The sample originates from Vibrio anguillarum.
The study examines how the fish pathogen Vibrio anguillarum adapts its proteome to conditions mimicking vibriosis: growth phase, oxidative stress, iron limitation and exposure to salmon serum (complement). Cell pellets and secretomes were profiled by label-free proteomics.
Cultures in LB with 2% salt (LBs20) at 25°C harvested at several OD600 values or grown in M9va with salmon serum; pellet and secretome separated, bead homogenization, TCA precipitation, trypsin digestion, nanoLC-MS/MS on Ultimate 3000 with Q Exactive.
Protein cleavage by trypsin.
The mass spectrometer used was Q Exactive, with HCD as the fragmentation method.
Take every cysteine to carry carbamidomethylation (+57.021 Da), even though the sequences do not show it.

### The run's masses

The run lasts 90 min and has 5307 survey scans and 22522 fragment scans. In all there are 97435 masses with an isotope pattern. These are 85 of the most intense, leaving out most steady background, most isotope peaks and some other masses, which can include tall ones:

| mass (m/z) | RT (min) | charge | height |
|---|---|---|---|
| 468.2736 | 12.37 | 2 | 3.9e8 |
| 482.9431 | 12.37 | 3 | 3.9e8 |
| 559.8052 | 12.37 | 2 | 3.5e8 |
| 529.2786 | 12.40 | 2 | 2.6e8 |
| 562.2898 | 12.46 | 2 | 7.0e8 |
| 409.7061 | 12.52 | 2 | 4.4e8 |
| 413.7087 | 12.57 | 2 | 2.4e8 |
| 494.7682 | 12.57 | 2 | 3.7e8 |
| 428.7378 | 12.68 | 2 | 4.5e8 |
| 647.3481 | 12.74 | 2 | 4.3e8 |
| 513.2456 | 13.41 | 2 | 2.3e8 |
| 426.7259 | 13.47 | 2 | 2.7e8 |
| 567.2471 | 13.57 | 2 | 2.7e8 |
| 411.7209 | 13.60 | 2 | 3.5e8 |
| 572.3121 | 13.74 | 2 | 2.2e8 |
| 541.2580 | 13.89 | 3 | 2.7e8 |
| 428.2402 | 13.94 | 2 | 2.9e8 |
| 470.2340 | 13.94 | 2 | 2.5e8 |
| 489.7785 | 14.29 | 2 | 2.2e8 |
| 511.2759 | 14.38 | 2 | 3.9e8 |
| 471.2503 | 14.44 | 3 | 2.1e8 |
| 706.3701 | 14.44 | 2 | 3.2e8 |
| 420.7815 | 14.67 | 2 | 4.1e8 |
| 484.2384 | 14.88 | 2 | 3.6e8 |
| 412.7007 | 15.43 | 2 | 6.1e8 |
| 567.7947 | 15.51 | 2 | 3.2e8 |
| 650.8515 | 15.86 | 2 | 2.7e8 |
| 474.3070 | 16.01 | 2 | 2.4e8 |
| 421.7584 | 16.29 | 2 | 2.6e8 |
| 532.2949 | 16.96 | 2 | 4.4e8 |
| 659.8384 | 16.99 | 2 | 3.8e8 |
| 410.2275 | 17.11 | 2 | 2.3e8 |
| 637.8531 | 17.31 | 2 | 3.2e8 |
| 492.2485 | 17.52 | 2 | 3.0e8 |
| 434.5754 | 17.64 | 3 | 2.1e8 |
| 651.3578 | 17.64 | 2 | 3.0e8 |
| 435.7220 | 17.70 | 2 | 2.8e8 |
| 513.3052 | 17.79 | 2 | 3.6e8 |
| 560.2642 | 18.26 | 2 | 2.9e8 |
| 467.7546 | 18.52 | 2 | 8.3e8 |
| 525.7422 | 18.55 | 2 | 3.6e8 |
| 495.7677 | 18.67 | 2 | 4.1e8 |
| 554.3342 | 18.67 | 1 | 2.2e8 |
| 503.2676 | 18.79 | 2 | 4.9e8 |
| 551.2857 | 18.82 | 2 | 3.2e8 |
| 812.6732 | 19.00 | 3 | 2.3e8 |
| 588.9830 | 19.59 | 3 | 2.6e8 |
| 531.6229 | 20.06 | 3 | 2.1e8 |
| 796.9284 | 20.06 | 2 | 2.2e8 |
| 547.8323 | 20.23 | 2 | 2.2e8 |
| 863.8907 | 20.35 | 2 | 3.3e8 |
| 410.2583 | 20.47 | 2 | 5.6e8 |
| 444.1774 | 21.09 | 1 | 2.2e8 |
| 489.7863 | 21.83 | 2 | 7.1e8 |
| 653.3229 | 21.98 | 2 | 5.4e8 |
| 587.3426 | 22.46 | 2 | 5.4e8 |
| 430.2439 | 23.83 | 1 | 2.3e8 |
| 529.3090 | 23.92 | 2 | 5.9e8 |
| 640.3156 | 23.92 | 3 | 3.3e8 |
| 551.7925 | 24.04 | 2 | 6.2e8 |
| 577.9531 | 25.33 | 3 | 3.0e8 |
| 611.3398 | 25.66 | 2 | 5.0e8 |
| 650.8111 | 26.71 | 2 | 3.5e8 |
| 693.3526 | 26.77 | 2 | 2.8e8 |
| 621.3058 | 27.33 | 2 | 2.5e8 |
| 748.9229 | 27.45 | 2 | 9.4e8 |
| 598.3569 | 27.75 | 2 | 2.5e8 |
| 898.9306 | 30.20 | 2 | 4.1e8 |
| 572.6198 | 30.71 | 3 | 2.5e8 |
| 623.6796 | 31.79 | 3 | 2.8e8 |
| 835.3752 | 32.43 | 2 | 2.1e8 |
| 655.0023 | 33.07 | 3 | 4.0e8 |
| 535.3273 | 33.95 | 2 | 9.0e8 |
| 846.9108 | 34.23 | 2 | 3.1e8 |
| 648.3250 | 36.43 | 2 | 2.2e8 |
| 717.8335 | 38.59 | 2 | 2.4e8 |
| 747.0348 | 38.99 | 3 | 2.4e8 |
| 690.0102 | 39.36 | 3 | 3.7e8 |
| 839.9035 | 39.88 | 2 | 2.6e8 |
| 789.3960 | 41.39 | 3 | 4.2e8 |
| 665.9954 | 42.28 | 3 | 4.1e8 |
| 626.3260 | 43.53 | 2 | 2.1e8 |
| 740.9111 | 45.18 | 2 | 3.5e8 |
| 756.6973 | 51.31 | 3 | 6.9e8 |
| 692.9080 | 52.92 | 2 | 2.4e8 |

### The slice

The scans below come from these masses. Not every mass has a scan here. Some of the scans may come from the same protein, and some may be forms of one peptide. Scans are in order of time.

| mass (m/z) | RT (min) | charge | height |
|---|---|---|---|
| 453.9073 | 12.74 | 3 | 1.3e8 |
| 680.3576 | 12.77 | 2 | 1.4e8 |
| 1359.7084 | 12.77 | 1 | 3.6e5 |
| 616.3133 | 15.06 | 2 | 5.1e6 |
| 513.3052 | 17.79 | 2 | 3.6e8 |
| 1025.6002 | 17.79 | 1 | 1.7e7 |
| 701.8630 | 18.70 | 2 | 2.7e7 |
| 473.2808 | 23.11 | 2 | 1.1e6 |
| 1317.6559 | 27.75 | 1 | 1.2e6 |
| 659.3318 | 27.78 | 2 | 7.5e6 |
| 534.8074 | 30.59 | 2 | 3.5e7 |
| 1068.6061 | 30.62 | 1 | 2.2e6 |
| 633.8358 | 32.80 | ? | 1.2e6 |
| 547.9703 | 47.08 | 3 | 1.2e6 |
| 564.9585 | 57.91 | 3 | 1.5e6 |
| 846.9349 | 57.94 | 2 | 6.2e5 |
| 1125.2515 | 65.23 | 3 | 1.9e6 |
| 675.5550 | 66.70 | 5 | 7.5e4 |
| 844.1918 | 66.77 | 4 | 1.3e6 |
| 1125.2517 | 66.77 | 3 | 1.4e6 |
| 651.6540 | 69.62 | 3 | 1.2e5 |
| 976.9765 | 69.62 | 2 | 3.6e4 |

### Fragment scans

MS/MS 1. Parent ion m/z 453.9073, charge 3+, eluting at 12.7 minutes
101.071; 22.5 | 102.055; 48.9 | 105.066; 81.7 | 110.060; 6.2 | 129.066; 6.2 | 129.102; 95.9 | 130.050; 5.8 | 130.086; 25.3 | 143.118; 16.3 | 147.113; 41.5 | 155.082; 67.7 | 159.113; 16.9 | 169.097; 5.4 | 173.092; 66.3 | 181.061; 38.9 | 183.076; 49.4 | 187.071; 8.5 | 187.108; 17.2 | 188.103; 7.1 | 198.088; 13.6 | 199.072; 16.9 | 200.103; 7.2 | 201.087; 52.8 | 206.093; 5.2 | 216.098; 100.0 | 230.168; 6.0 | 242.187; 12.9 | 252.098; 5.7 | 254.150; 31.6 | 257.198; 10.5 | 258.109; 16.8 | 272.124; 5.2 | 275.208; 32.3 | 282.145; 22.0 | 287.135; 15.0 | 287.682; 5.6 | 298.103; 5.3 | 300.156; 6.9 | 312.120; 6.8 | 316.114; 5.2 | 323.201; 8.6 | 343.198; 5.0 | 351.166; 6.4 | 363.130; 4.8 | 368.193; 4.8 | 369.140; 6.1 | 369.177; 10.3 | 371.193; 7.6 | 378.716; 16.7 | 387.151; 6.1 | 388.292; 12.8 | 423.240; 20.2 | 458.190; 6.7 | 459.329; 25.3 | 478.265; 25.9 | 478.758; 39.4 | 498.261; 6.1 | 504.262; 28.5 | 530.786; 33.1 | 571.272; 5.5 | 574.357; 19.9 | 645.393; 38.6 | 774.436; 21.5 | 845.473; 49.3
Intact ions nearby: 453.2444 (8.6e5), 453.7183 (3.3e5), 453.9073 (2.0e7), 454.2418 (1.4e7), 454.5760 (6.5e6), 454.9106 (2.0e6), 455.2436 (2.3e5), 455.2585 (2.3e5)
Peak labels: 101.071 (Q immonium); 102.055 (a(1)); 129.102 (y(1)-H2O); 130.086 (y(1)-NH3); 147.113 (y(1)); 159.113 (int(VS-CO)); 169.097 (int(VS-H2O)); 173.092 (a(2)); 183.076 (b(2)-H2O); 187.071 (int(AD)); 187.108 (int(VS)); 188.103 (int(SQ-CO)); 198.088 (int(SQ-H2O)); 200.103 (int(QA)); 201.087 (b(2)); 216.098 (int(SQ)); 230.168 (y(4)^2); 242.187 (int(LK)); 257.198 (y(2)-H2O); 258.109 (int(ADA)); 272.124 (int(AEA)); 275.208 (y(2)); 282.145 (b(3)-H2O); 287.135 (int(SQA)); 287.682 (y(5)^2); 298.103 (int(EAD-H2O)); 300.156 (b(3)); 316.114 (int(EAD)); 323.201 (y(6)^2); 369.177 (b(4)-H2O); 371.193 (int(ADAL)); 378.716 (y(7)-H2O^2); 387.151 (int(AEAD)); 388.292 (y(3)); 423.240 (y(8)^2); 459.329 (y(4)); 478.265 (y(9)-H2O^2); 478.758 (y(9)-NH3^2); 530.786 (y(10)^2); 574.357 (y(5)); 645.393 (y(6)); 774.436 (y(7)); 845.473 (y(8))
Best candidate: EAVSQAEADALKK
Est. probability: 90%
Other contenders: none in contention
From: Large ribosomal subunit protein bL12 (rplL, A0A191W0Z4)

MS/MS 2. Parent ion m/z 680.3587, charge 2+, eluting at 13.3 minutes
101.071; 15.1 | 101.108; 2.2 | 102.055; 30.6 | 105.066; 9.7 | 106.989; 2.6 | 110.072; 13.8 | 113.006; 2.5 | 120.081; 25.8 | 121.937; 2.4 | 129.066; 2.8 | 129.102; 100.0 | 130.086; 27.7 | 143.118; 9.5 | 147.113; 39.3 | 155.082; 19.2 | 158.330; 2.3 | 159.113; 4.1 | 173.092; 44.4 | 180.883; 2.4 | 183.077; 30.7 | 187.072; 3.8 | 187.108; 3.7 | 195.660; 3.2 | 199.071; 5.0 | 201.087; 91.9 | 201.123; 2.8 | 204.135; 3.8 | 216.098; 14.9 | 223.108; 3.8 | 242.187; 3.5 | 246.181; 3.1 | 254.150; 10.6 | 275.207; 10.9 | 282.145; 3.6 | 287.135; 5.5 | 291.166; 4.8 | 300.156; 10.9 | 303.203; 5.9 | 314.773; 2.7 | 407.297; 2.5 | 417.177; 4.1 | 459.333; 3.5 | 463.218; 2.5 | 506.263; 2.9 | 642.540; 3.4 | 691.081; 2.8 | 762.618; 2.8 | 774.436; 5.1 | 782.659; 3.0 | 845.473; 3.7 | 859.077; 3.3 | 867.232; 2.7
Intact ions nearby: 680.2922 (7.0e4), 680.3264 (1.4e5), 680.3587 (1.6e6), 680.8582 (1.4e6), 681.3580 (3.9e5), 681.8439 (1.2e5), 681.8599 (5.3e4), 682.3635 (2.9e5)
The same neutral mass as scan 1, in a different charge state. The peaks in common include scan 1's b(2), b(3), y(1), y(2), y(4), y(7) and y(8).
Peak labels: 101.071 (Q immonium); 101.108 (K immonium); 102.055 (a(1)); 129.102 (y(1)-H2O); 130.086 (y(1)-NH3); 147.113 (y(1)); 159.113 (int(VS-CO)); 173.092 (a(2)); 183.077 (b(2)-H2O); 187.072 (int(AD)); 187.108 (int(VS)); 201.087 (b(2)); 216.098 (int(SQ)); 242.187 (int(LK)); 275.207 (y(2)); 282.145 (b(3)-H2O); 287.135 (int(SQA)); 300.156 (b(3)); 459.333 (y(4)); 774.436 (y(7)); 845.473 (y(8))
Best candidate: EAVSQAEADALKK
Est. probability: 99%
Other contenders: none in contention
From: Large ribosomal subunit protein bL12 (rplL, A0A191W0Z4)

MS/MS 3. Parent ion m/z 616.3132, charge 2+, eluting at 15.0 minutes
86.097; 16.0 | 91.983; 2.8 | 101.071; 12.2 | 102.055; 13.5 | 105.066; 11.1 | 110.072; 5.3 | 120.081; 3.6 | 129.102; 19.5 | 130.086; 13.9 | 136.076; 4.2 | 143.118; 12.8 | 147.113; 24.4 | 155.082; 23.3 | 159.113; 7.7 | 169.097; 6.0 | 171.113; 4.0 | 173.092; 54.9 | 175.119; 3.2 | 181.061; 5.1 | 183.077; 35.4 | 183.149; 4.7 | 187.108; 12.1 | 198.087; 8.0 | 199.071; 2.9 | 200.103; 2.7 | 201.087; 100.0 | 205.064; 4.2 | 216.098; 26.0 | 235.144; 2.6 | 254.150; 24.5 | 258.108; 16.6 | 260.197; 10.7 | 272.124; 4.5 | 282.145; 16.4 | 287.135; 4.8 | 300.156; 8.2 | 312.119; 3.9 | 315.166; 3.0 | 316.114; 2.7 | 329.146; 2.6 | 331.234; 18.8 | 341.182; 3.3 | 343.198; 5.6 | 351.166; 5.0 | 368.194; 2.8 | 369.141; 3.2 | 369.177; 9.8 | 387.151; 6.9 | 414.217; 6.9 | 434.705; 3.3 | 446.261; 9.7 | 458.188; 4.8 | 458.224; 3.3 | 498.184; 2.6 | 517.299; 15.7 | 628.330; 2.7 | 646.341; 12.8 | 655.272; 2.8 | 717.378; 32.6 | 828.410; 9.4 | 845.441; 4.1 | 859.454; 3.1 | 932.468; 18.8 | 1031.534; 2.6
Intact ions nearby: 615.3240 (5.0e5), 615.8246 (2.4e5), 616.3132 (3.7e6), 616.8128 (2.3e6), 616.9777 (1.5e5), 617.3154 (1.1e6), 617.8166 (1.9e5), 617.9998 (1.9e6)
Relative to scan 1, this peptide measures about 128.09 Da lighter. The peaks in common include scan 1's b(2), b(3) and y(1). Shifted by that mass: scan 1's y(3) to 260.197 (y(2) here), y(4) to 331.234 (y(3) here), y(5) to 446.261 (y(4) here), y(6) to 517.299 (y(5) here), y(7) to 646.341 (y(6) here).
Peak labels: 86.097 (L/I immonium); 101.071 (Q immonium); 102.055 (a(1)); 129.102 (y(1)-H2O); 130.086 (y(1)-NH3); 143.118 (int(AV-CO)); 147.113 (y(1)); 159.113 (int(VS-CO)); 169.097 (int(VS-H2O)); 171.113 (int(AV)); 173.092 (a(2)); 183.077 (b(2)-H2O); 187.108 (int(VS)); 198.087 (int(SQ-H2O)); 200.103 (int(QA)); 201.087 (b(2)); 216.098 (int(SQ)); 258.108 (int(ADA)); 260.197 (y(2)); 272.124 (int(AEA)); 282.145 (b(3)-H2O); 287.135 (int(SQA)); 300.156 (b(3)); 315.166 (int(VSQ)); 316.114 (int(EAD)); 329.146 (int(QAE)); 331.234 (y(3)); 369.177 (b(4)-H2O); 387.151 (int(AEAD)); 414.217 (y(8)-H2O^2); 446.261 (y(4)); 458.224 (y(9)-NH3^2); 517.299 (y(5)); 628.330 (y(6)-H2O); 646.341 (y(6)); 717.378 (y(7)); 828.410 (y(8)-NH3); 845.441 (y(8)); 932.468 (y(9)); 1031.534 (y(10))
Best candidate: EAVSQAEADALK
Est. probability: 99%
Other contenders: none in contention
From: Large ribosomal subunit protein bL12 (rplL, A0A191W0Z4)

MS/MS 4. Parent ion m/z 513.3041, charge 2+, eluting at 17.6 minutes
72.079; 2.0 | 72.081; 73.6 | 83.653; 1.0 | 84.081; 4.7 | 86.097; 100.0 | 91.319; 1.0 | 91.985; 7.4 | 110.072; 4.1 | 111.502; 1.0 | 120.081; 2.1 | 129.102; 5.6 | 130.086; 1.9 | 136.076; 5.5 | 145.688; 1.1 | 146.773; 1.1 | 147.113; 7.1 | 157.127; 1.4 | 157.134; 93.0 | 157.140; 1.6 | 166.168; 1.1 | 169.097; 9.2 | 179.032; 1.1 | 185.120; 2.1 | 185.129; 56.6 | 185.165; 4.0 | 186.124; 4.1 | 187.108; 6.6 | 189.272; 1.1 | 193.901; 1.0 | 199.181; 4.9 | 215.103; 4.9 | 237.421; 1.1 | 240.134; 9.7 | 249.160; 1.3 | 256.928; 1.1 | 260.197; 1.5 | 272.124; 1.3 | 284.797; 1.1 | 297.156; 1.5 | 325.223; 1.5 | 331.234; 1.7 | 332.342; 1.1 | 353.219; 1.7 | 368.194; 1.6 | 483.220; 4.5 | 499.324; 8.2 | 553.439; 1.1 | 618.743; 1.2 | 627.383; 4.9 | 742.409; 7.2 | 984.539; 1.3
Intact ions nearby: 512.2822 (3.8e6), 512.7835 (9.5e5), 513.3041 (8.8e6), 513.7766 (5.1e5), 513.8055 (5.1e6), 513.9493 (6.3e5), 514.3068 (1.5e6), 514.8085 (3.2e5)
Peak labels: 72.081 (V immonium); 84.081 (K-NH3 immonium); 86.097 (L/I immonium); 129.102 (y(1)-H2O); 130.086 (y(1)-NH3); 147.113 (y(1)); 157.134 (a(2)); 169.097 (int(AP)); 185.129 (b(2)); 187.108 (int(VD-CO)); 215.103 (int(VD)); 240.134 (int(APA)); 260.197 (y(2)); 272.124 (int(VDG)); 297.156 (int(GAPA)); 331.234 (y(3)); 353.219 (int(PAAI)); 499.324 (y(5)); 627.383 (y(7)); 742.409 (y(8))
Best candidate: ALVDGAPAAIK
Est. probability: 99%
Other contenders: none in contention
From: Large ribosomal subunit protein bL12 (rplL, A0A191W0Z4)

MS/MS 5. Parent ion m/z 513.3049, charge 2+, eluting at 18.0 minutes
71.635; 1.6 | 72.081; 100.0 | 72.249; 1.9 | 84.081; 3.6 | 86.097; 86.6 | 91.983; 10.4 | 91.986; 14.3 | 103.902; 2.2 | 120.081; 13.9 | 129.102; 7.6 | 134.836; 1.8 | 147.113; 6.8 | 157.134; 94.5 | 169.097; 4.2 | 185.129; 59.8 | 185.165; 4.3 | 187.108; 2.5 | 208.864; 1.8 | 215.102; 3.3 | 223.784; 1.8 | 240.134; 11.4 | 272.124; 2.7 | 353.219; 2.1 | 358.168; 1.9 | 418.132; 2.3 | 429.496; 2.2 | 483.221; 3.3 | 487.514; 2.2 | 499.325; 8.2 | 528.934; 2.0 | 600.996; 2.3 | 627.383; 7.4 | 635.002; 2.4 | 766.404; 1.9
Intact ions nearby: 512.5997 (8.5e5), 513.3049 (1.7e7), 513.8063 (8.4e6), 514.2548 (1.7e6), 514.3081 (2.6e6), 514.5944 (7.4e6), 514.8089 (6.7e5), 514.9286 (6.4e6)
Same precursor as scan 4 and at about the same time. Recurring here: scan 4's b(2), y(1), y(5) and y(7).
Peak labels: 72.081 (V immonium); 84.081 (K-NH3 immonium); 86.097 (L/I immonium); 129.102 (y(1)-H2O); 147.113 (y(1)); 157.134 (a(2)); 169.097 (int(AP)); 185.129 (b(2)); 187.108 (int(VD-CO)); 215.102 (int(VD)); 240.134 (int(APA)); 272.124 (int(VDG)); 353.219 (int(PAAI)); 499.325 (y(5)); 627.383 (y(7)); 766.404 (b(9))
Best candidate: ALVDGAPAAIK
Est. probability: 95%
Other contenders: none in contention
From: Large ribosomal subunit protein bL12 (rplL, A0A191W0Z4)

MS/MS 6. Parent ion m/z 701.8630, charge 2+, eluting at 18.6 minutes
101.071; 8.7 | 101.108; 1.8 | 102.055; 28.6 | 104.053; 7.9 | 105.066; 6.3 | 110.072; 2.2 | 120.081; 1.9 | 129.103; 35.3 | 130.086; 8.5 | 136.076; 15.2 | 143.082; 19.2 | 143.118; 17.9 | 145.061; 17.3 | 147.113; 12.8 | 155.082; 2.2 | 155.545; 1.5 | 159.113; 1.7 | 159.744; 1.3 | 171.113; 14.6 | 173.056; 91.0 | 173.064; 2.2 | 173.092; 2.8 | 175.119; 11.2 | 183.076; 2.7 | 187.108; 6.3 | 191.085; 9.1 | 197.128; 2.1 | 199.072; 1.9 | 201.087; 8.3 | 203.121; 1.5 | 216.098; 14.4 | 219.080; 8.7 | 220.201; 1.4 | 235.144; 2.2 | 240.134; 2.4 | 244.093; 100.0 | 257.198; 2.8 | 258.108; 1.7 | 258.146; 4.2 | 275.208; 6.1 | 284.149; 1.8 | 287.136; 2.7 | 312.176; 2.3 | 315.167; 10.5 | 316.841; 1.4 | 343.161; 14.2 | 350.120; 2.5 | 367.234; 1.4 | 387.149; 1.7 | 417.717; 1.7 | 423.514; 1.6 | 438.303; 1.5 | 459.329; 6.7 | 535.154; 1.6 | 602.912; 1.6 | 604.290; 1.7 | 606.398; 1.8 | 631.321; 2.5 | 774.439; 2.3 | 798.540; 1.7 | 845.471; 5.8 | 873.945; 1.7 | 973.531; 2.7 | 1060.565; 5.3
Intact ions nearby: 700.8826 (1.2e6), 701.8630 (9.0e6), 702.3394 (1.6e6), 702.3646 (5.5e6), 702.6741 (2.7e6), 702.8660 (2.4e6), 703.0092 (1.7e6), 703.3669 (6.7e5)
Against scan 2, this peptide measures about 43.01 Da heavier. Shared peaks include scan 2's y(1), y(2), y(4), y(7) and y(8). Shifted by that mass: that scan's b(2) to 244.093, b(3) to 343.161.
Peak labels: 101.071 (Q immonium); 101.108 (K immonium); 102.055 (E immonium); 129.103 (y(1)-H2O); 130.086 (y(1)-NH3); 143.118 (int(AV-CO)); 145.061 (a(1)); 147.113 (y(1)); 159.113 (int(VS-CO)); 171.113 (int(AV)); 173.056 (b(1)); 173.092 (int(AE-CO)); 183.076 (int(AE-H2O)); 187.108 (int(VS)); 201.087 (int(AE)); 216.098 (a(2)); 240.134 (int(AVS-H2O)); 244.093 (b(2)); 257.198 (y(2)-H2O); 258.108 (int(ADA)); 258.146 (int(AVS)); 275.208 (y(2)); 287.136 (int(SQA)); 315.167 (a(3)); 343.161 (b(3)); 387.149 (int(AEAD)); 459.329 (y(4)); 774.439 (y(7)); 845.471 (y(8)); 973.531 (y(9)); 1060.565 (y(10))
Best candidate: [Carbamyl]-EAVSQAEADALKK
Est. probability: 90%
Other contenders: none in contention
From: Large ribosomal subunit protein bL12 (rplL, A0A191W0Z4)

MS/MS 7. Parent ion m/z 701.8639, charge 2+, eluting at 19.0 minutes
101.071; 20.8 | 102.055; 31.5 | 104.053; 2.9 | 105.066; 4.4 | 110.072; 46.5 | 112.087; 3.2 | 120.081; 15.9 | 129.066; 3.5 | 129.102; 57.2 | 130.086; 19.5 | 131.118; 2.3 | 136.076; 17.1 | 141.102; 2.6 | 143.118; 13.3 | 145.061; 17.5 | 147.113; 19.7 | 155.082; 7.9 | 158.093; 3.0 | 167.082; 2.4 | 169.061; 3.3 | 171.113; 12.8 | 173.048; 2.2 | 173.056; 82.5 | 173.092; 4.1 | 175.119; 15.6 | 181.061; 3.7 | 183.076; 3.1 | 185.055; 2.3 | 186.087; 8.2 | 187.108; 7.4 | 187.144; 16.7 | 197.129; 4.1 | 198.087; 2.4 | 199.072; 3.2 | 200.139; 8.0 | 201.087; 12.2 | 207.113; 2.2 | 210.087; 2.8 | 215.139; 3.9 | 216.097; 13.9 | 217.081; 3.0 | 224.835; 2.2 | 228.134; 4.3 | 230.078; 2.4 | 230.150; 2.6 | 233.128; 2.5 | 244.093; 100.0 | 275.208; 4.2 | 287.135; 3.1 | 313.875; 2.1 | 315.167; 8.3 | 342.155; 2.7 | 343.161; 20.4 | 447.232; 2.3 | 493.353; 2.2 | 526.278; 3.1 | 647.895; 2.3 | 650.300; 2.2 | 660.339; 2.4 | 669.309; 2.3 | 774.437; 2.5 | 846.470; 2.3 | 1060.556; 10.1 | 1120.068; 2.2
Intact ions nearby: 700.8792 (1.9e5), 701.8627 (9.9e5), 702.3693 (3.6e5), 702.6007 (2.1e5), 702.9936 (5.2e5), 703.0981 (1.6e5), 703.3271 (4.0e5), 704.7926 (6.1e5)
Same precursor as scan 6 and at about the same time. Shared peaks include scan 6's b(1), b(2), b(3), y(1), y(2), y(7) and y(10).
Peak labels: 101.071 (Q immonium); 102.055 (E immonium); 129.102 (y(1)-H2O); 130.086 (y(1)-NH3); 143.118 (int(AV-CO)); 145.061 (a(1)); 147.113 (y(1)); 171.113 (int(AV)); 173.056 (b(1)); 173.092 (int(AE-CO)); 183.076 (int(AE-H2O)); 187.108 (int(VS)); 201.087 (int(AE)); 216.097 (a(2)); 244.093 (b(2)); 275.208 (y(2)); 287.135 (int(SQA)); 315.167 (a(3)); 343.161 (b(3)); 774.437 (y(7)); 1060.556 (y(10))
Best candidate: [Carbamyl]-EAVSQAEADALKK
Est. probability: 90%
Other contenders: none in contention
From: Large ribosomal subunit protein bL12 (rplL, A0A191W0Z4)

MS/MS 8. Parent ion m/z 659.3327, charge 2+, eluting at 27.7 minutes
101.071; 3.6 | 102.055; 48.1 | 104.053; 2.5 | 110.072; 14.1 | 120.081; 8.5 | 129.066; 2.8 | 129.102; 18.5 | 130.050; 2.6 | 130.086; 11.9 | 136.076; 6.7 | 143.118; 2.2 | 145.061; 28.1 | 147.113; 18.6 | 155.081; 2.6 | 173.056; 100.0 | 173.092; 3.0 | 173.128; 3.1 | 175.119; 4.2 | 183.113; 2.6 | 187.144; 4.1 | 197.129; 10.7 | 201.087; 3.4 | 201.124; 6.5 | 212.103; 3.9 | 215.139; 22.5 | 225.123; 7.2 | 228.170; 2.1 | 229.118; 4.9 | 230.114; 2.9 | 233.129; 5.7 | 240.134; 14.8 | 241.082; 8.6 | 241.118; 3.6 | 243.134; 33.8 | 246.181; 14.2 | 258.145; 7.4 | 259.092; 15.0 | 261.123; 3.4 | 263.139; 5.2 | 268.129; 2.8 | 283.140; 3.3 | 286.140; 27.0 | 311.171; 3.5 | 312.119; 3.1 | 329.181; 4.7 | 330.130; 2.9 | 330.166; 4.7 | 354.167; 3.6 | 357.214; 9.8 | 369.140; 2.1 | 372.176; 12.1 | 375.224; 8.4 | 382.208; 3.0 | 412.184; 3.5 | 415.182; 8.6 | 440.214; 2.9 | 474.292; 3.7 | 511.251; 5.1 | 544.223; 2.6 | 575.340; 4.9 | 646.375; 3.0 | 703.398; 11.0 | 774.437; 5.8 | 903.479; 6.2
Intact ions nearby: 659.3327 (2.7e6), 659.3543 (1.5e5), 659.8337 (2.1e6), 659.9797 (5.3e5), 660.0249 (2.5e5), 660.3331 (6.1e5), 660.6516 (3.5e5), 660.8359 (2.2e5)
Peak labels: 101.071 (int(AG-CO)); 102.055 (E immonium); 129.066 (int(AG)); 129.102 (y(1)-H2O); 130.086 (y(1)-NH3); 145.061 (a(1)); 147.113 (y(1)); 155.081 (int(AT-H2O)); 173.056 (b(1)); 173.092 (int(AT)); 173.128 (int(TV-CO)); 183.113 (int(TV-H2O)); 201.087 (int(EA)); 201.124 (int(TV)); 212.103 (int(GAT-H2O)); 215.139 (int(LE-CO)); 225.123 (int(LE-H2O)); 228.170 (y(2)-H2O); 229.118 (int(VE)); 230.114 (int(GAT)); 241.082 (int(EE-H2O)); 243.134 (int(LE)); 246.181 (y(2)); 258.145 (a(2)); 259.092 (int(EE)); 268.129 (b(2)-H2O); 286.140 (b(2)); 312.119 (int(EEA-H2O)); 329.181 (int(GATV)); 330.130 (int(EEA)); 330.166 (int(TVE)); 354.167 (int(LEE-H2O)); 357.214 (y(3)-H2O); 372.176 (int(LEE)); 375.224 (y(3)); 415.182 (b(3)); 474.292 (y(4)); 544.223 (b(4)); 575.340 (y(5)); 646.375 (y(6)); 703.398 (y(7)); 774.437 (y(8)); 903.479 (y(9))
Best candidate: [Carbamyl]-ELEEAGATVEVK
Est. probability: 90%
Other contenders: none in contention
From: Large ribosomal subunit protein bL12 (rplL, A0A191W0Z4)

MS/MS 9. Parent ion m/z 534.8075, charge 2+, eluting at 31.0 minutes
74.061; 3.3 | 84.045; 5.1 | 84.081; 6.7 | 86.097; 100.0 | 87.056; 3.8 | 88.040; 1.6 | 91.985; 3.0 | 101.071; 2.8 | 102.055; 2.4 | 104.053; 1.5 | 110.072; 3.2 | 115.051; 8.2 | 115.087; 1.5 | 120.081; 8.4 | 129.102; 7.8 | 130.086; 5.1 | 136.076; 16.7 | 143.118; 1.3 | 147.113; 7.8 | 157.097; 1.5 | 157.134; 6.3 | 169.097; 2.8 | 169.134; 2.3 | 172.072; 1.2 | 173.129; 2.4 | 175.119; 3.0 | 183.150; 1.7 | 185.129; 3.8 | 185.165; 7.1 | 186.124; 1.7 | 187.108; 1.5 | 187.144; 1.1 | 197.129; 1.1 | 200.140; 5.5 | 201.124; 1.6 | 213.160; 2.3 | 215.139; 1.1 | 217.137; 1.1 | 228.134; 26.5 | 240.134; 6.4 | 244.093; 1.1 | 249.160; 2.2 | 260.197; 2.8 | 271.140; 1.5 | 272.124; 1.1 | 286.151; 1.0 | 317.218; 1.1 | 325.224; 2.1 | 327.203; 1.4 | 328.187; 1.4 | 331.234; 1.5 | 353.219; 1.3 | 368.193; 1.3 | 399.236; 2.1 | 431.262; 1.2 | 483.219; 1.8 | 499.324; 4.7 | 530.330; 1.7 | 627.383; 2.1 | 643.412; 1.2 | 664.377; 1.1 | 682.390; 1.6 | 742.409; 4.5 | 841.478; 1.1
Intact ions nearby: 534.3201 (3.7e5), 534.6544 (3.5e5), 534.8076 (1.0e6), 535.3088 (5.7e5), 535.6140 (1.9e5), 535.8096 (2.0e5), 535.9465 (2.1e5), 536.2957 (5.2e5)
Relative to scan 5, the neutral mass is about 43.01 Da heavier. The peaks in common include scan 5's y(1), y(5) and y(7). Moved by the same mass: scan 5's b(2) to 228.134.
Peak labels: 84.081 (K-NH3 immonium); 86.097 (L/I immonium); 87.056 (a(1)); 88.040 (D immonium); 115.051 (b(1)); 129.102 (y(1)-H2O); 130.086 (y(1)-NH3); 147.113 (y(1)); 157.134 (int(AI-CO)); 169.097 (int(AP)); 185.129 (int(AI)); 185.165 (int(LV-CO)); 200.140 (a(2)); 213.160 (int(LV)); 228.134 (b(2)); 240.134 (int(APA)); 244.093 (int(DGA)); 260.197 (y(2)); 272.124 (int(VDG)); 327.203 (b(3)); 328.187 (int(LVD)); 331.234 (y(3)); 353.219 (int(PAAI)); 499.324 (y(5)); 627.383 (y(7)); 742.409 (y(8)); 841.478 (y(9))
Best candidate: [Carbamyl]-ALVDGAPAAIK
Est. probability: 90%
Other contenders: none in contention
From: Large ribosomal subunit protein bL12 (rplL, A0A191W0Z4)

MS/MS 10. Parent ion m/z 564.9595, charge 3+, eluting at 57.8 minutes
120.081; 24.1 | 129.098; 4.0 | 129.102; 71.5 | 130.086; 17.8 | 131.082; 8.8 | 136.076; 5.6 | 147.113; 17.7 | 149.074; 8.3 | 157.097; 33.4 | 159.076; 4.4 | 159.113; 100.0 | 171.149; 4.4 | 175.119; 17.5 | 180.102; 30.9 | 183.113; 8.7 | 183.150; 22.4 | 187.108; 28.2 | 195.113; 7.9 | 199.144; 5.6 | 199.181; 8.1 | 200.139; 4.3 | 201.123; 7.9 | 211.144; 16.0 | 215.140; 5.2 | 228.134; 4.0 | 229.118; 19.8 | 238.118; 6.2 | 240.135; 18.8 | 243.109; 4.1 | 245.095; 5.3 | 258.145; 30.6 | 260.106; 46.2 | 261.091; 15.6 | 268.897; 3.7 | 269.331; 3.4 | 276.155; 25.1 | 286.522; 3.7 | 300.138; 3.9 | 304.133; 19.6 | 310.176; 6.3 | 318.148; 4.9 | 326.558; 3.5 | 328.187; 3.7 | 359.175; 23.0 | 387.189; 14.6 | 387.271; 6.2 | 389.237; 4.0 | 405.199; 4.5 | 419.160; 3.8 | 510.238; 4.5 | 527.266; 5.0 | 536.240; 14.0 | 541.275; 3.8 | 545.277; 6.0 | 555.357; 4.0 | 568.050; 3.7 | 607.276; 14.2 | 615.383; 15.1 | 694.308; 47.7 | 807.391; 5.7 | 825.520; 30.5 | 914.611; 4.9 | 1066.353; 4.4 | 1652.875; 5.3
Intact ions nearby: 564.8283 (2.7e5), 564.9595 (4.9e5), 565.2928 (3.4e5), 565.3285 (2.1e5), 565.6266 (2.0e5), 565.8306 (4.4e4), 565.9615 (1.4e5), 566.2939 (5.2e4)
Peak labels: 129.102 (y(1)-H2O); 130.086 (y(1)-NH3); 131.082 (int(SA-CO)); 147.113 (y(1)); 159.076 (int(SA)); 159.113 (a(2)); 171.149 (int(VV-CO)); 183.113 (int(IS-H2O)); 187.108 (b(2)); 199.144 (int(VV)); 200.139 (int(QV-CO)); 201.123 (int(IS)); 228.134 (int(QV)); 229.118 (int(VE)); 258.145 (y(2)-H2O); 260.106 (int(MQ)); 261.091 (int(ME)); 276.155 (y(2)); 300.138 (b(3)-H2O); 310.176 (int(VVE-H2O)); 318.148 (b(3)); 328.187 (int(VVE)); 359.175 (int(VMQ)); 387.189 (y(3)-H2O); 405.199 (y(3)); 419.160 (int(SAME)); 527.266 (b(5)-H2O); 536.240 (y(4)); 545.277 (b(5)); 607.276 (y(5)); 694.308 (y(6)); 807.391 (y(7))
Best candidate: SVMQVVELISAMEEK
Est. probability: 99%
Other contenders: none in contention
From: Large ribosomal subunit protein bL12 (rplL, A0A191W0Z4)

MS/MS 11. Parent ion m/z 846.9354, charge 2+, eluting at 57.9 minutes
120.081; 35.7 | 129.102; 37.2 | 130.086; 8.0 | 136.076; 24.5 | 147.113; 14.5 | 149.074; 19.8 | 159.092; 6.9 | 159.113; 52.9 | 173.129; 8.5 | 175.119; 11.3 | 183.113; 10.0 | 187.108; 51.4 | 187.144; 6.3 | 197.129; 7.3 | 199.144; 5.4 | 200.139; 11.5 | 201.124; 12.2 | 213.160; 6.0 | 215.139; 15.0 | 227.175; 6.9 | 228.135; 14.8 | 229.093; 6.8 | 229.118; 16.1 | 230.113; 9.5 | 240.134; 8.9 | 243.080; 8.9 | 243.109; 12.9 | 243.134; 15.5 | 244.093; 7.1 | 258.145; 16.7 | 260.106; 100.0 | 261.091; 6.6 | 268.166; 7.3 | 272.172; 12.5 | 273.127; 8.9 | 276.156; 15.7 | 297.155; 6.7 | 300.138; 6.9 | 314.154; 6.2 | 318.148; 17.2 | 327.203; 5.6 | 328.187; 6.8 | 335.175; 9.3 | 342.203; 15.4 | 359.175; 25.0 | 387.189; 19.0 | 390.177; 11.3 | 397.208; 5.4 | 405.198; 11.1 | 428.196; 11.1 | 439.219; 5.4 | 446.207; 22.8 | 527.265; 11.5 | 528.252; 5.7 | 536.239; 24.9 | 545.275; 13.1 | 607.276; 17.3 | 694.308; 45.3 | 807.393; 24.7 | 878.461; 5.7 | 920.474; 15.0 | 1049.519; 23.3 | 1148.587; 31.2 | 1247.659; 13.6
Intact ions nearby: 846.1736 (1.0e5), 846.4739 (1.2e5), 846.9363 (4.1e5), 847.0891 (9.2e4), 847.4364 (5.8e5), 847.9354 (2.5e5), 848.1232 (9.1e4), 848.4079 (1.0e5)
The same neutral mass as scan 10, at another charge and at about the same time. The peaks in common include that scan's b(5), y(1), y(2), y(3), y(4), y(5), y(6) and y(7).
Peak labels: 129.102 (y(1)-H2O); 130.086 (y(1)-NH3); 147.113 (y(1)); 159.113 (a(2)); 173.129 (int(IS-CO)); 183.113 (int(IS-H2O)); 187.108 (b(2)); 199.144 (int(VV)); 200.139 (int(QV-CO)); 201.124 (int(IS)); 215.139 (int(EL-CO)); 227.175 (int(LI)); 228.135 (int(QV)); 229.118 (int(VE)); 243.080 (int(ME-H2O)); 243.134 (int(EL)); 258.145 (y(2)-H2O); 260.106 (int(MQ)); 261.091 (int(ME)); 276.156 (y(2)); 300.138 (b(3)-H2O); 318.148 (b(3)); 327.203 (int(QVV)); 328.187 (int(VVE)); 342.203 (int(VEL)); 359.175 (int(VMQ)); 387.189 (y(3)-H2O); 405.198 (y(3)); 428.196 (b(4)-H2O); 446.207 (b(4)); 527.265 (b(5)-H2O); 528.252 (b(5)-NH3); 536.239 (y(4)); 545.275 (b(5)); 607.276 (y(5)); 694.308 (y(6)); 807.393 (y(7)); 920.474 (y(8)); 1049.519 (y(9)); 1148.587 (y(10)); 1247.659 (y(11))
Best candidate: SVMQVVELISAMEEK
Est. probability: 99%
Other contenders: none in contention
From: Large ribosomal subunit protein bL12 (rplL, A0A191W0Z4)

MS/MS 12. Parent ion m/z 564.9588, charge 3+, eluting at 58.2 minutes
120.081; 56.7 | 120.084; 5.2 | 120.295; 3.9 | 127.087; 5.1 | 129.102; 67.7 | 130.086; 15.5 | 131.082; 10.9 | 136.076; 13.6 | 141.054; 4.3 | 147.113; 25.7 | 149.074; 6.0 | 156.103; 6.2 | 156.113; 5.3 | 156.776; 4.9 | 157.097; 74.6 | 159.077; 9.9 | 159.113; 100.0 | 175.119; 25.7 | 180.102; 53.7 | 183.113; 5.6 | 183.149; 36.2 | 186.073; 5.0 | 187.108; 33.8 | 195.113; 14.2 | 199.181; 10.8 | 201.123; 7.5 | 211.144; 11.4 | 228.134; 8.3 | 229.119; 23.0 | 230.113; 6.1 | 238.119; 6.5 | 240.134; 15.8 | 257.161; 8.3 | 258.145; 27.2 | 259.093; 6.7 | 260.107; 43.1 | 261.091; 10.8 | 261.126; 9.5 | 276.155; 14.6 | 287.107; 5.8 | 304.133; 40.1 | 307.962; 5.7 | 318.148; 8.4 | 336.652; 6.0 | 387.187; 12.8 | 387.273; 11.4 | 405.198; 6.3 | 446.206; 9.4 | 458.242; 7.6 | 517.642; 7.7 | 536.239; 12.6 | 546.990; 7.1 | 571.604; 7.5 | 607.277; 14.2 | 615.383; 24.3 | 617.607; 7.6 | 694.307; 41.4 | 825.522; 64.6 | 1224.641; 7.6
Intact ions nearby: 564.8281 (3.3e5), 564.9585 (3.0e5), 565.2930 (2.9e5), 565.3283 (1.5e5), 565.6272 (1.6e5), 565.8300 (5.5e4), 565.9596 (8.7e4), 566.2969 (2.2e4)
Same neutral mass as scan 11, in a different charge state and at about the same time. Recurring here: scan 11's b(3), b(4), y(1), y(2), y(3), y(4), y(5) and y(6).
Peak labels: 129.102 (y(1)-H2O); 130.086 (y(1)-NH3); 147.113 (y(1)); 159.113 (a(2)); 187.108 (b(2)); 258.145 (y(2)-H2O); 260.107 (y(4)-NH3^2); 276.155 (y(2)); 318.148 (b(3)); 387.187 (y(3)-H2O); 405.198 (y(3)); 446.206 (b(4)); 458.242 (int(VMQV)); 536.239 (y(4)); 607.277 (y(5)); 694.307 (y(6))
Best candidate: SVMQVVELISAMEEK
Est. probability: 99%
Other contenders: none in contention
From: Large ribosomal subunit protein bL12 (rplL, A0A191W0Z4)

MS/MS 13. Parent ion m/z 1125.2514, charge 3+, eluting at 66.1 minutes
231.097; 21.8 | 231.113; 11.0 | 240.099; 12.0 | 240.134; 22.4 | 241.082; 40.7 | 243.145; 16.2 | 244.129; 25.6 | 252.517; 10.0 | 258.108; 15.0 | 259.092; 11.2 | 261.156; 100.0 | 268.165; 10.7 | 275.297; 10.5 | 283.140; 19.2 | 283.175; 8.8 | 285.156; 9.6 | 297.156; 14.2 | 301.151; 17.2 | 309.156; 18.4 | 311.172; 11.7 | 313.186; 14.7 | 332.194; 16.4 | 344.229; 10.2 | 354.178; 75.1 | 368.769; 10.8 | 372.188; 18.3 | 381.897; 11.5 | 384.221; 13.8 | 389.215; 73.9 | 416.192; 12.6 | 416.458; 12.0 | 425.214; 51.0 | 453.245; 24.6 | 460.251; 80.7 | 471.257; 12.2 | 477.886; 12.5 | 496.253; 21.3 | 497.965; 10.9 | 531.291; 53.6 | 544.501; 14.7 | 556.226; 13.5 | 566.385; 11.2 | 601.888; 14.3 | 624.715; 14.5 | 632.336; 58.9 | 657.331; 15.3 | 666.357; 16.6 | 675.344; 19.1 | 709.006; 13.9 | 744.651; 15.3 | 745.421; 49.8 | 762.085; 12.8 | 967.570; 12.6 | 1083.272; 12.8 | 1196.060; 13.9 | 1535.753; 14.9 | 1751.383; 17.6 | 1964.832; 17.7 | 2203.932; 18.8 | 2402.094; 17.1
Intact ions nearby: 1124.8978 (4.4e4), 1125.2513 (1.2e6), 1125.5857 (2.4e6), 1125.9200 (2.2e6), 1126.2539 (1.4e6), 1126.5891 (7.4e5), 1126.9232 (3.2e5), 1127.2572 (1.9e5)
Peak labels: 240.134 (int(PAA)); 243.145 (y(2)-H2O); 244.129 (y(2)-NH3); 261.156 (y(2)); 283.140 (int(AGGP)); 285.156 (int(AAAA)); 297.156 (int(GPAA)); 301.151 (int(SAAA)); 311.172 (int(PAAA)); 313.186 (int(AAAV)); 332.194 (y(3)); 372.188 (y(4)-NH3); 389.215 (y(4)); 460.251 (y(5)); 531.291 (y(6)); 632.336 (y(7)); 657.331 (b(8)-H2O); 675.344 (b(8)); 745.421 (y(8))
Best candidate: FGVSAAAAVVAGGPAAAAVEEQTEFDVILTAAGANK
Est. probability: 60%
Other contenders: none in contention
From: Large ribosomal subunit protein bL12 (rplL, A0A191W0Z4), if the peptide is right

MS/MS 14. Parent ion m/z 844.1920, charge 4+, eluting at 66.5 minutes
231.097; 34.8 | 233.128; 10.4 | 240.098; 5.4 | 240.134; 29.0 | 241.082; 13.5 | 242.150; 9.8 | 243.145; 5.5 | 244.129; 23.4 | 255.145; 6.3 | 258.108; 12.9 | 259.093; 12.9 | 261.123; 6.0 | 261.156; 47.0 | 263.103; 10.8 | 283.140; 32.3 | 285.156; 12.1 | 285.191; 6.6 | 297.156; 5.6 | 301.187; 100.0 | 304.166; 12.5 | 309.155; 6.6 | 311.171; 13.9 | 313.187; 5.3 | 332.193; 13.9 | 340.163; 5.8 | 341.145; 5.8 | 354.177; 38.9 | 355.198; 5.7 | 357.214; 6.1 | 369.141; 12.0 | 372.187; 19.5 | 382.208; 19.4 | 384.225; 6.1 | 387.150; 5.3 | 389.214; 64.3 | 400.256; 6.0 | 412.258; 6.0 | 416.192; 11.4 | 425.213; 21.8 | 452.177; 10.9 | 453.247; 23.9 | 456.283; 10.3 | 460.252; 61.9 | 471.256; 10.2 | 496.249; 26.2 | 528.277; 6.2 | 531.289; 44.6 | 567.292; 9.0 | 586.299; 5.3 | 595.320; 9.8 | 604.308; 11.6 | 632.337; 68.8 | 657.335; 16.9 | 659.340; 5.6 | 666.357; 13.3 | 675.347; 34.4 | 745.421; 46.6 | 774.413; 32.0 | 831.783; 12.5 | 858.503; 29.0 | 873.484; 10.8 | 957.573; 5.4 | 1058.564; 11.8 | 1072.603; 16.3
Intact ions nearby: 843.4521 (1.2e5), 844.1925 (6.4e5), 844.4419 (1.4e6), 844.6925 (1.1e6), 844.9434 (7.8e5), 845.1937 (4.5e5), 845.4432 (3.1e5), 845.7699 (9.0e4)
Peak labels: 231.097 (int(TE)); 240.098 (int(EQ-H2O)); 240.134 (int(PAA)); 241.082 (int(EE-H2O)); 242.150 (int(AAV)); 243.145 (y(2)-H2O); 244.129 (y(2)-NH3); 258.108 (int(EQ)); 259.093 (int(EE)); 261.156 (y(2)); 263.103 (int(FD)); 283.140 (int(AGGP)); 285.156 (int(AAAA)); 297.156 (int(GPAA)); 304.166 (b(3)); 311.171 (int(PAAA)); 313.187 (int(AAAV)); 332.193 (y(3)); 357.214 (int(LTAA)); 369.141 (int(EEQ-H2O)); 372.187 (y(4)-NH3); 382.208 (int(PAAAA)); 387.150 (int(EEQ)); 389.214 (y(4)); 460.252 (y(5)); 531.289 (y(6)); 586.299 (b(7)-H2O); 604.308 (b(7)); 632.337 (y(7)); 657.335 (b(8)-H2O); 675.347 (b(8)); 745.421 (y(8)); 774.413 (b(9)); 858.503 (y(9)); 873.484 (b(10)); 957.573 (y(10)); 1058.564 (b(13)); 1072.603 (y(11))
Best candidate: FGVSAAAAVVAGGPAAAAVEEQTEFDVILTAAGANK
Est. probability: 90%
Other contenders: none in contention
From: Large ribosomal subunit protein bL12 (rplL, A0A191W0Z4)

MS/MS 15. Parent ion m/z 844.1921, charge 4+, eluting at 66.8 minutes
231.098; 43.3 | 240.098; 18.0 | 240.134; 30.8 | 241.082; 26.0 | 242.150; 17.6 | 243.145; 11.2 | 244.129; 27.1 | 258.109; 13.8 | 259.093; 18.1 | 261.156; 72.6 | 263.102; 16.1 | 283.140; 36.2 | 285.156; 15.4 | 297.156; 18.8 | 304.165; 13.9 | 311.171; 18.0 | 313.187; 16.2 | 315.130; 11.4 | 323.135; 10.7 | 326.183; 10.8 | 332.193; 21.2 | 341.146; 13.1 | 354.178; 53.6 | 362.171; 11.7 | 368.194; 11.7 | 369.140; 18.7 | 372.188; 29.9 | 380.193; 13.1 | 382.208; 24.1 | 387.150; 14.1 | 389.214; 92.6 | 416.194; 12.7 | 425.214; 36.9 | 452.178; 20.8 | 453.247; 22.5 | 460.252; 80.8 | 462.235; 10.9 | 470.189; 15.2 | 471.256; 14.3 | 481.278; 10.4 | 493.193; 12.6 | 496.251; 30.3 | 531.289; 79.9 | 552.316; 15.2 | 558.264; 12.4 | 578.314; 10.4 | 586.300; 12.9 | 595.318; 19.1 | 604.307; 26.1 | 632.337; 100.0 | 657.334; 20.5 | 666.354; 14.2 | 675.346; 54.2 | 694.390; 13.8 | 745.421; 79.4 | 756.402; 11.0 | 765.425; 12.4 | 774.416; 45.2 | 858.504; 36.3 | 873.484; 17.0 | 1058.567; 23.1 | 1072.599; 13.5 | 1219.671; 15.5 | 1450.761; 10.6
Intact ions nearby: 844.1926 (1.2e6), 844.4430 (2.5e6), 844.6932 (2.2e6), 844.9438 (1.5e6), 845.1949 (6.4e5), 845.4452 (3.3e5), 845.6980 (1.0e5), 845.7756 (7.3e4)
Same precursor as scan 14 and at about the same time. Recurring here: that scan's y(3), y(4), y(5), y(6), y(7), y(8), y(9) and y(11).
Peak labels: 231.098 (int(TE)); 240.098 (int(EQ-H2O)); 240.134 (int(PAA)); 241.082 (int(EE-H2O)); 242.150 (int(AAV)); 243.145 (y(2)-H2O); 244.129 (y(2)-NH3); 258.109 (int(EQ)); 259.093 (int(EE)); 261.156 (y(2)); 263.102 (int(FD)); 283.140 (int(AGGP)); 285.156 (int(AAAA)); 297.156 (int(GPAA)); 304.165 (b(3)); 311.171 (int(PAAA)); 313.187 (int(AAAV)); 332.193 (y(3)); 362.171 (int(FDV)); 369.140 (int(EEQ-H2O)); 372.188 (y(4)-NH3); 382.208 (int(PAAAA)); 387.150 (int(EEQ)); 389.214 (y(4)); 460.252 (y(5)); 462.235 (b(5)); 481.278 (int(PAAAAV)); 493.193 (int(TEFD)); 531.289 (y(6)); 586.300 (b(7)-H2O); 604.307 (b(7)); 632.337 (y(7)); 657.334 (b(8)-H2O); 675.346 (b(8)); 745.421 (y(8)); 756.402 (b(9)-H2O); 774.416 (b(9)); 858.504 (y(9)); 873.484 (b(10)); 1058.567 (b(13)); 1072.599 (y(11)); 1219.671 (y(12))
Best candidate: FGVSAAAAVVAGGPAAAAVEEQTEFDVILTAAGANK
Est. probability: 90%
Other contenders: none in contention
From: Large ribosomal subunit protein bL12 (rplL, A0A191W0Z4)

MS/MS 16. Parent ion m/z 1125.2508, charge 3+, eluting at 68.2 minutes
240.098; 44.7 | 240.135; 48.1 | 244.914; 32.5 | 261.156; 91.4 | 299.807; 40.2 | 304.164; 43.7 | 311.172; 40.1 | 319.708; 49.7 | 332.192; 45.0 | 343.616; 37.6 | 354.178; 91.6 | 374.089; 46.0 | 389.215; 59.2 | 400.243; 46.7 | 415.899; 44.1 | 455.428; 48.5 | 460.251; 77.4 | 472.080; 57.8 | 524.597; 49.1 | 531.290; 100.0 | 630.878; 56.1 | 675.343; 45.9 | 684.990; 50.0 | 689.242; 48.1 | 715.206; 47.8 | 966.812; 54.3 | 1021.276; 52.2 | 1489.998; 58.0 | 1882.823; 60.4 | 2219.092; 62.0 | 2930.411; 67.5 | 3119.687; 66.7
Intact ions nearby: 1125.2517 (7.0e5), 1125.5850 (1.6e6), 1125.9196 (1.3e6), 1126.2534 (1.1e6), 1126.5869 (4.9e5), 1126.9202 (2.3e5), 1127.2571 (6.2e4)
Same neutral mass as scan 14, at another charge, but 2 min later. The peaks in common include scan 14's b(3), b(8), y(2), y(3), y(4), y(5) and y(6).
Peak labels: 240.135 (int(PAA)); 261.156 (y(2)); 304.164 (b(3)); 311.172 (int(PAAA)); 332.192 (y(3)); 389.215 (y(4)); 460.251 (y(5)); 531.290 (y(6)); 675.343 (b(8)); 2219.092 (y(22))
Best candidate: FGVSAAAAVVAGGPAAAAVEEQTEFDVILTAAGANK
Est. probability: 60%
Other contenders: none in contention
From: Large ribosomal subunit protein bL12 (rplL, A0A191W0Z4), if the peptide is right

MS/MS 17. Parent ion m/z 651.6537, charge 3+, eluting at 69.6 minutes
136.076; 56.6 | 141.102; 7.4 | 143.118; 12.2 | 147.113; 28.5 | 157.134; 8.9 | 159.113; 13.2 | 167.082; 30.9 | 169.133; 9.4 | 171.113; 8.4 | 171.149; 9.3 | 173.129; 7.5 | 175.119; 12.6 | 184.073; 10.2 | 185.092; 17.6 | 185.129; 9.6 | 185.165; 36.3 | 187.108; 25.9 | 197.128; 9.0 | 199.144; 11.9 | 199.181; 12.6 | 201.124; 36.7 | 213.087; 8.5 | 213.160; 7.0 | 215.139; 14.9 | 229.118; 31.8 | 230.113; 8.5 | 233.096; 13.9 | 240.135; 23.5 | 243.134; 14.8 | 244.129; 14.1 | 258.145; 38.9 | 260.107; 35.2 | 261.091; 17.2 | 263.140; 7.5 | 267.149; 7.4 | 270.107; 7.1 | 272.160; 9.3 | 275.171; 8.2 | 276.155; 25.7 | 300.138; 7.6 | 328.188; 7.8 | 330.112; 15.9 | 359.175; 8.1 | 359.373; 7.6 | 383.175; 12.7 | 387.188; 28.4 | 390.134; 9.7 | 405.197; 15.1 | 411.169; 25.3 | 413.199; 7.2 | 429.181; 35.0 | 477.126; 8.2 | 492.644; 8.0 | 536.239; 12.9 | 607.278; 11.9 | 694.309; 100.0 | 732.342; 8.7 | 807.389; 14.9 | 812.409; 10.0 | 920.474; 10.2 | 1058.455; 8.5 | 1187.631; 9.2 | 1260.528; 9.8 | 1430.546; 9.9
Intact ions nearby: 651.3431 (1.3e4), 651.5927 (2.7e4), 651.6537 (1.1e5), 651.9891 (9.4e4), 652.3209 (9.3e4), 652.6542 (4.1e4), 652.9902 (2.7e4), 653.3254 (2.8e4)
Against scan 10, the neutral mass is about 260.08 Da heavier. Recurring here: that scan's y(1), y(2), y(3), y(4), y(5), y(6) and y(7).
Peak labels: 147.113 (y(1)); 233.096 (a(2)); 258.145 (y(2)-H2O); 260.107 (y(4)-NH3^2); 261.091 (b(2)); 272.160 (int(ISA)); 276.155 (y(2)); 328.188 (int(VVE)); 330.112 (b(3)-H2O); 359.175 (int(VMQ)); 387.188 (y(3)-H2O); 390.134 (int(MEE)); 405.197 (y(3)); 429.181 (b(4)-H2O); 536.239 (y(4)); 607.278 (y(5)); 694.309 (y(6)); 807.389 (y(7)); 920.474 (y(8))
Best candidate: EMSVMQVVELISAMEEK
Est. probability: 99%
Other contenders: none in contention
From: Large ribosomal subunit protein bL12 (rplL, A0A191W0Z4)

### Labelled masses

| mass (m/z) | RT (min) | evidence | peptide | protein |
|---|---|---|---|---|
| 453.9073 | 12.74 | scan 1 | EAVSQAEADALKK | rplL |
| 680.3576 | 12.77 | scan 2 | EAVSQAEADALKK | rplL |
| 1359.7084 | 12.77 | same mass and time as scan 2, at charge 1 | EAVSQAEADALKK | rplL |
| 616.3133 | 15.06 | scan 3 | EAVSQAEADALK | rplL |
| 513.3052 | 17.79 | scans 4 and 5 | ALVDGAPAAIK | rplL |
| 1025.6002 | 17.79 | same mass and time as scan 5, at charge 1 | ALVDGAPAAIK | rplL |
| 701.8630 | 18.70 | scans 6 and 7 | [Carbamyl]-EAVSQAEADALKK | rplL |
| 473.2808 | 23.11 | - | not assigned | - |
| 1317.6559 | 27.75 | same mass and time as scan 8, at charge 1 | [Carbamyl]-ELEEAGATVEVK | rplL |
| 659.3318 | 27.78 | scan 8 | [Carbamyl]-ELEEAGATVEVK | rplL |
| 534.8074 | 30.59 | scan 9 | [Carbamyl]-ALVDGAPAAIK | rplL |
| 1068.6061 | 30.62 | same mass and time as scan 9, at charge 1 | [Carbamyl]-ALVDGAPAAIK | rplL |
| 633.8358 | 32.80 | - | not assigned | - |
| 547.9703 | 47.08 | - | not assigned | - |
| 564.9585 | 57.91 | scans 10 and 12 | SVMQVVELISAMEEK | rplL |
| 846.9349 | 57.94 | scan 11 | SVMQVVELISAMEEK | rplL |
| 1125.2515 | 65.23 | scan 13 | FGVSAAAAVVAGGPAAAAVEEQTEFDVILTAAGANK (uncertain) | rplL, if the peptide is right |
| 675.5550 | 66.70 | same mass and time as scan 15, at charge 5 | FGVSAAAAVVAGGPAAAAVEEQTEFDVILTAAGANK | rplL |
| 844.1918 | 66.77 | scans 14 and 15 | FGVSAAAAVVAGGPAAAAVEEQTEFDVILTAAGANK | rplL |
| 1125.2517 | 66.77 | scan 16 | FGVSAAAAVVAGGPAAAAVEEQTEFDVILTAAGANK (uncertain) | rplL, if the peptide is right |
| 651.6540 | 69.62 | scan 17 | EMSVMQVVELISAMEEK | rplL |
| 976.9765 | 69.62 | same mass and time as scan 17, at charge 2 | EMSVMQVVELISAMEEK | rplL |

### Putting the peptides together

- Scans 1, 2, 3, 4, 5, 6, 7, 8, 9, 10, 11, 12, 14, 15 and 17: 7 peptides of Large ribosomal subunit protein bL12 (rplL, A0A191W0Z4). These scans cover residues 14-66 and 86-121 of its 121 residues. Scans 13 and 16 may belong here too.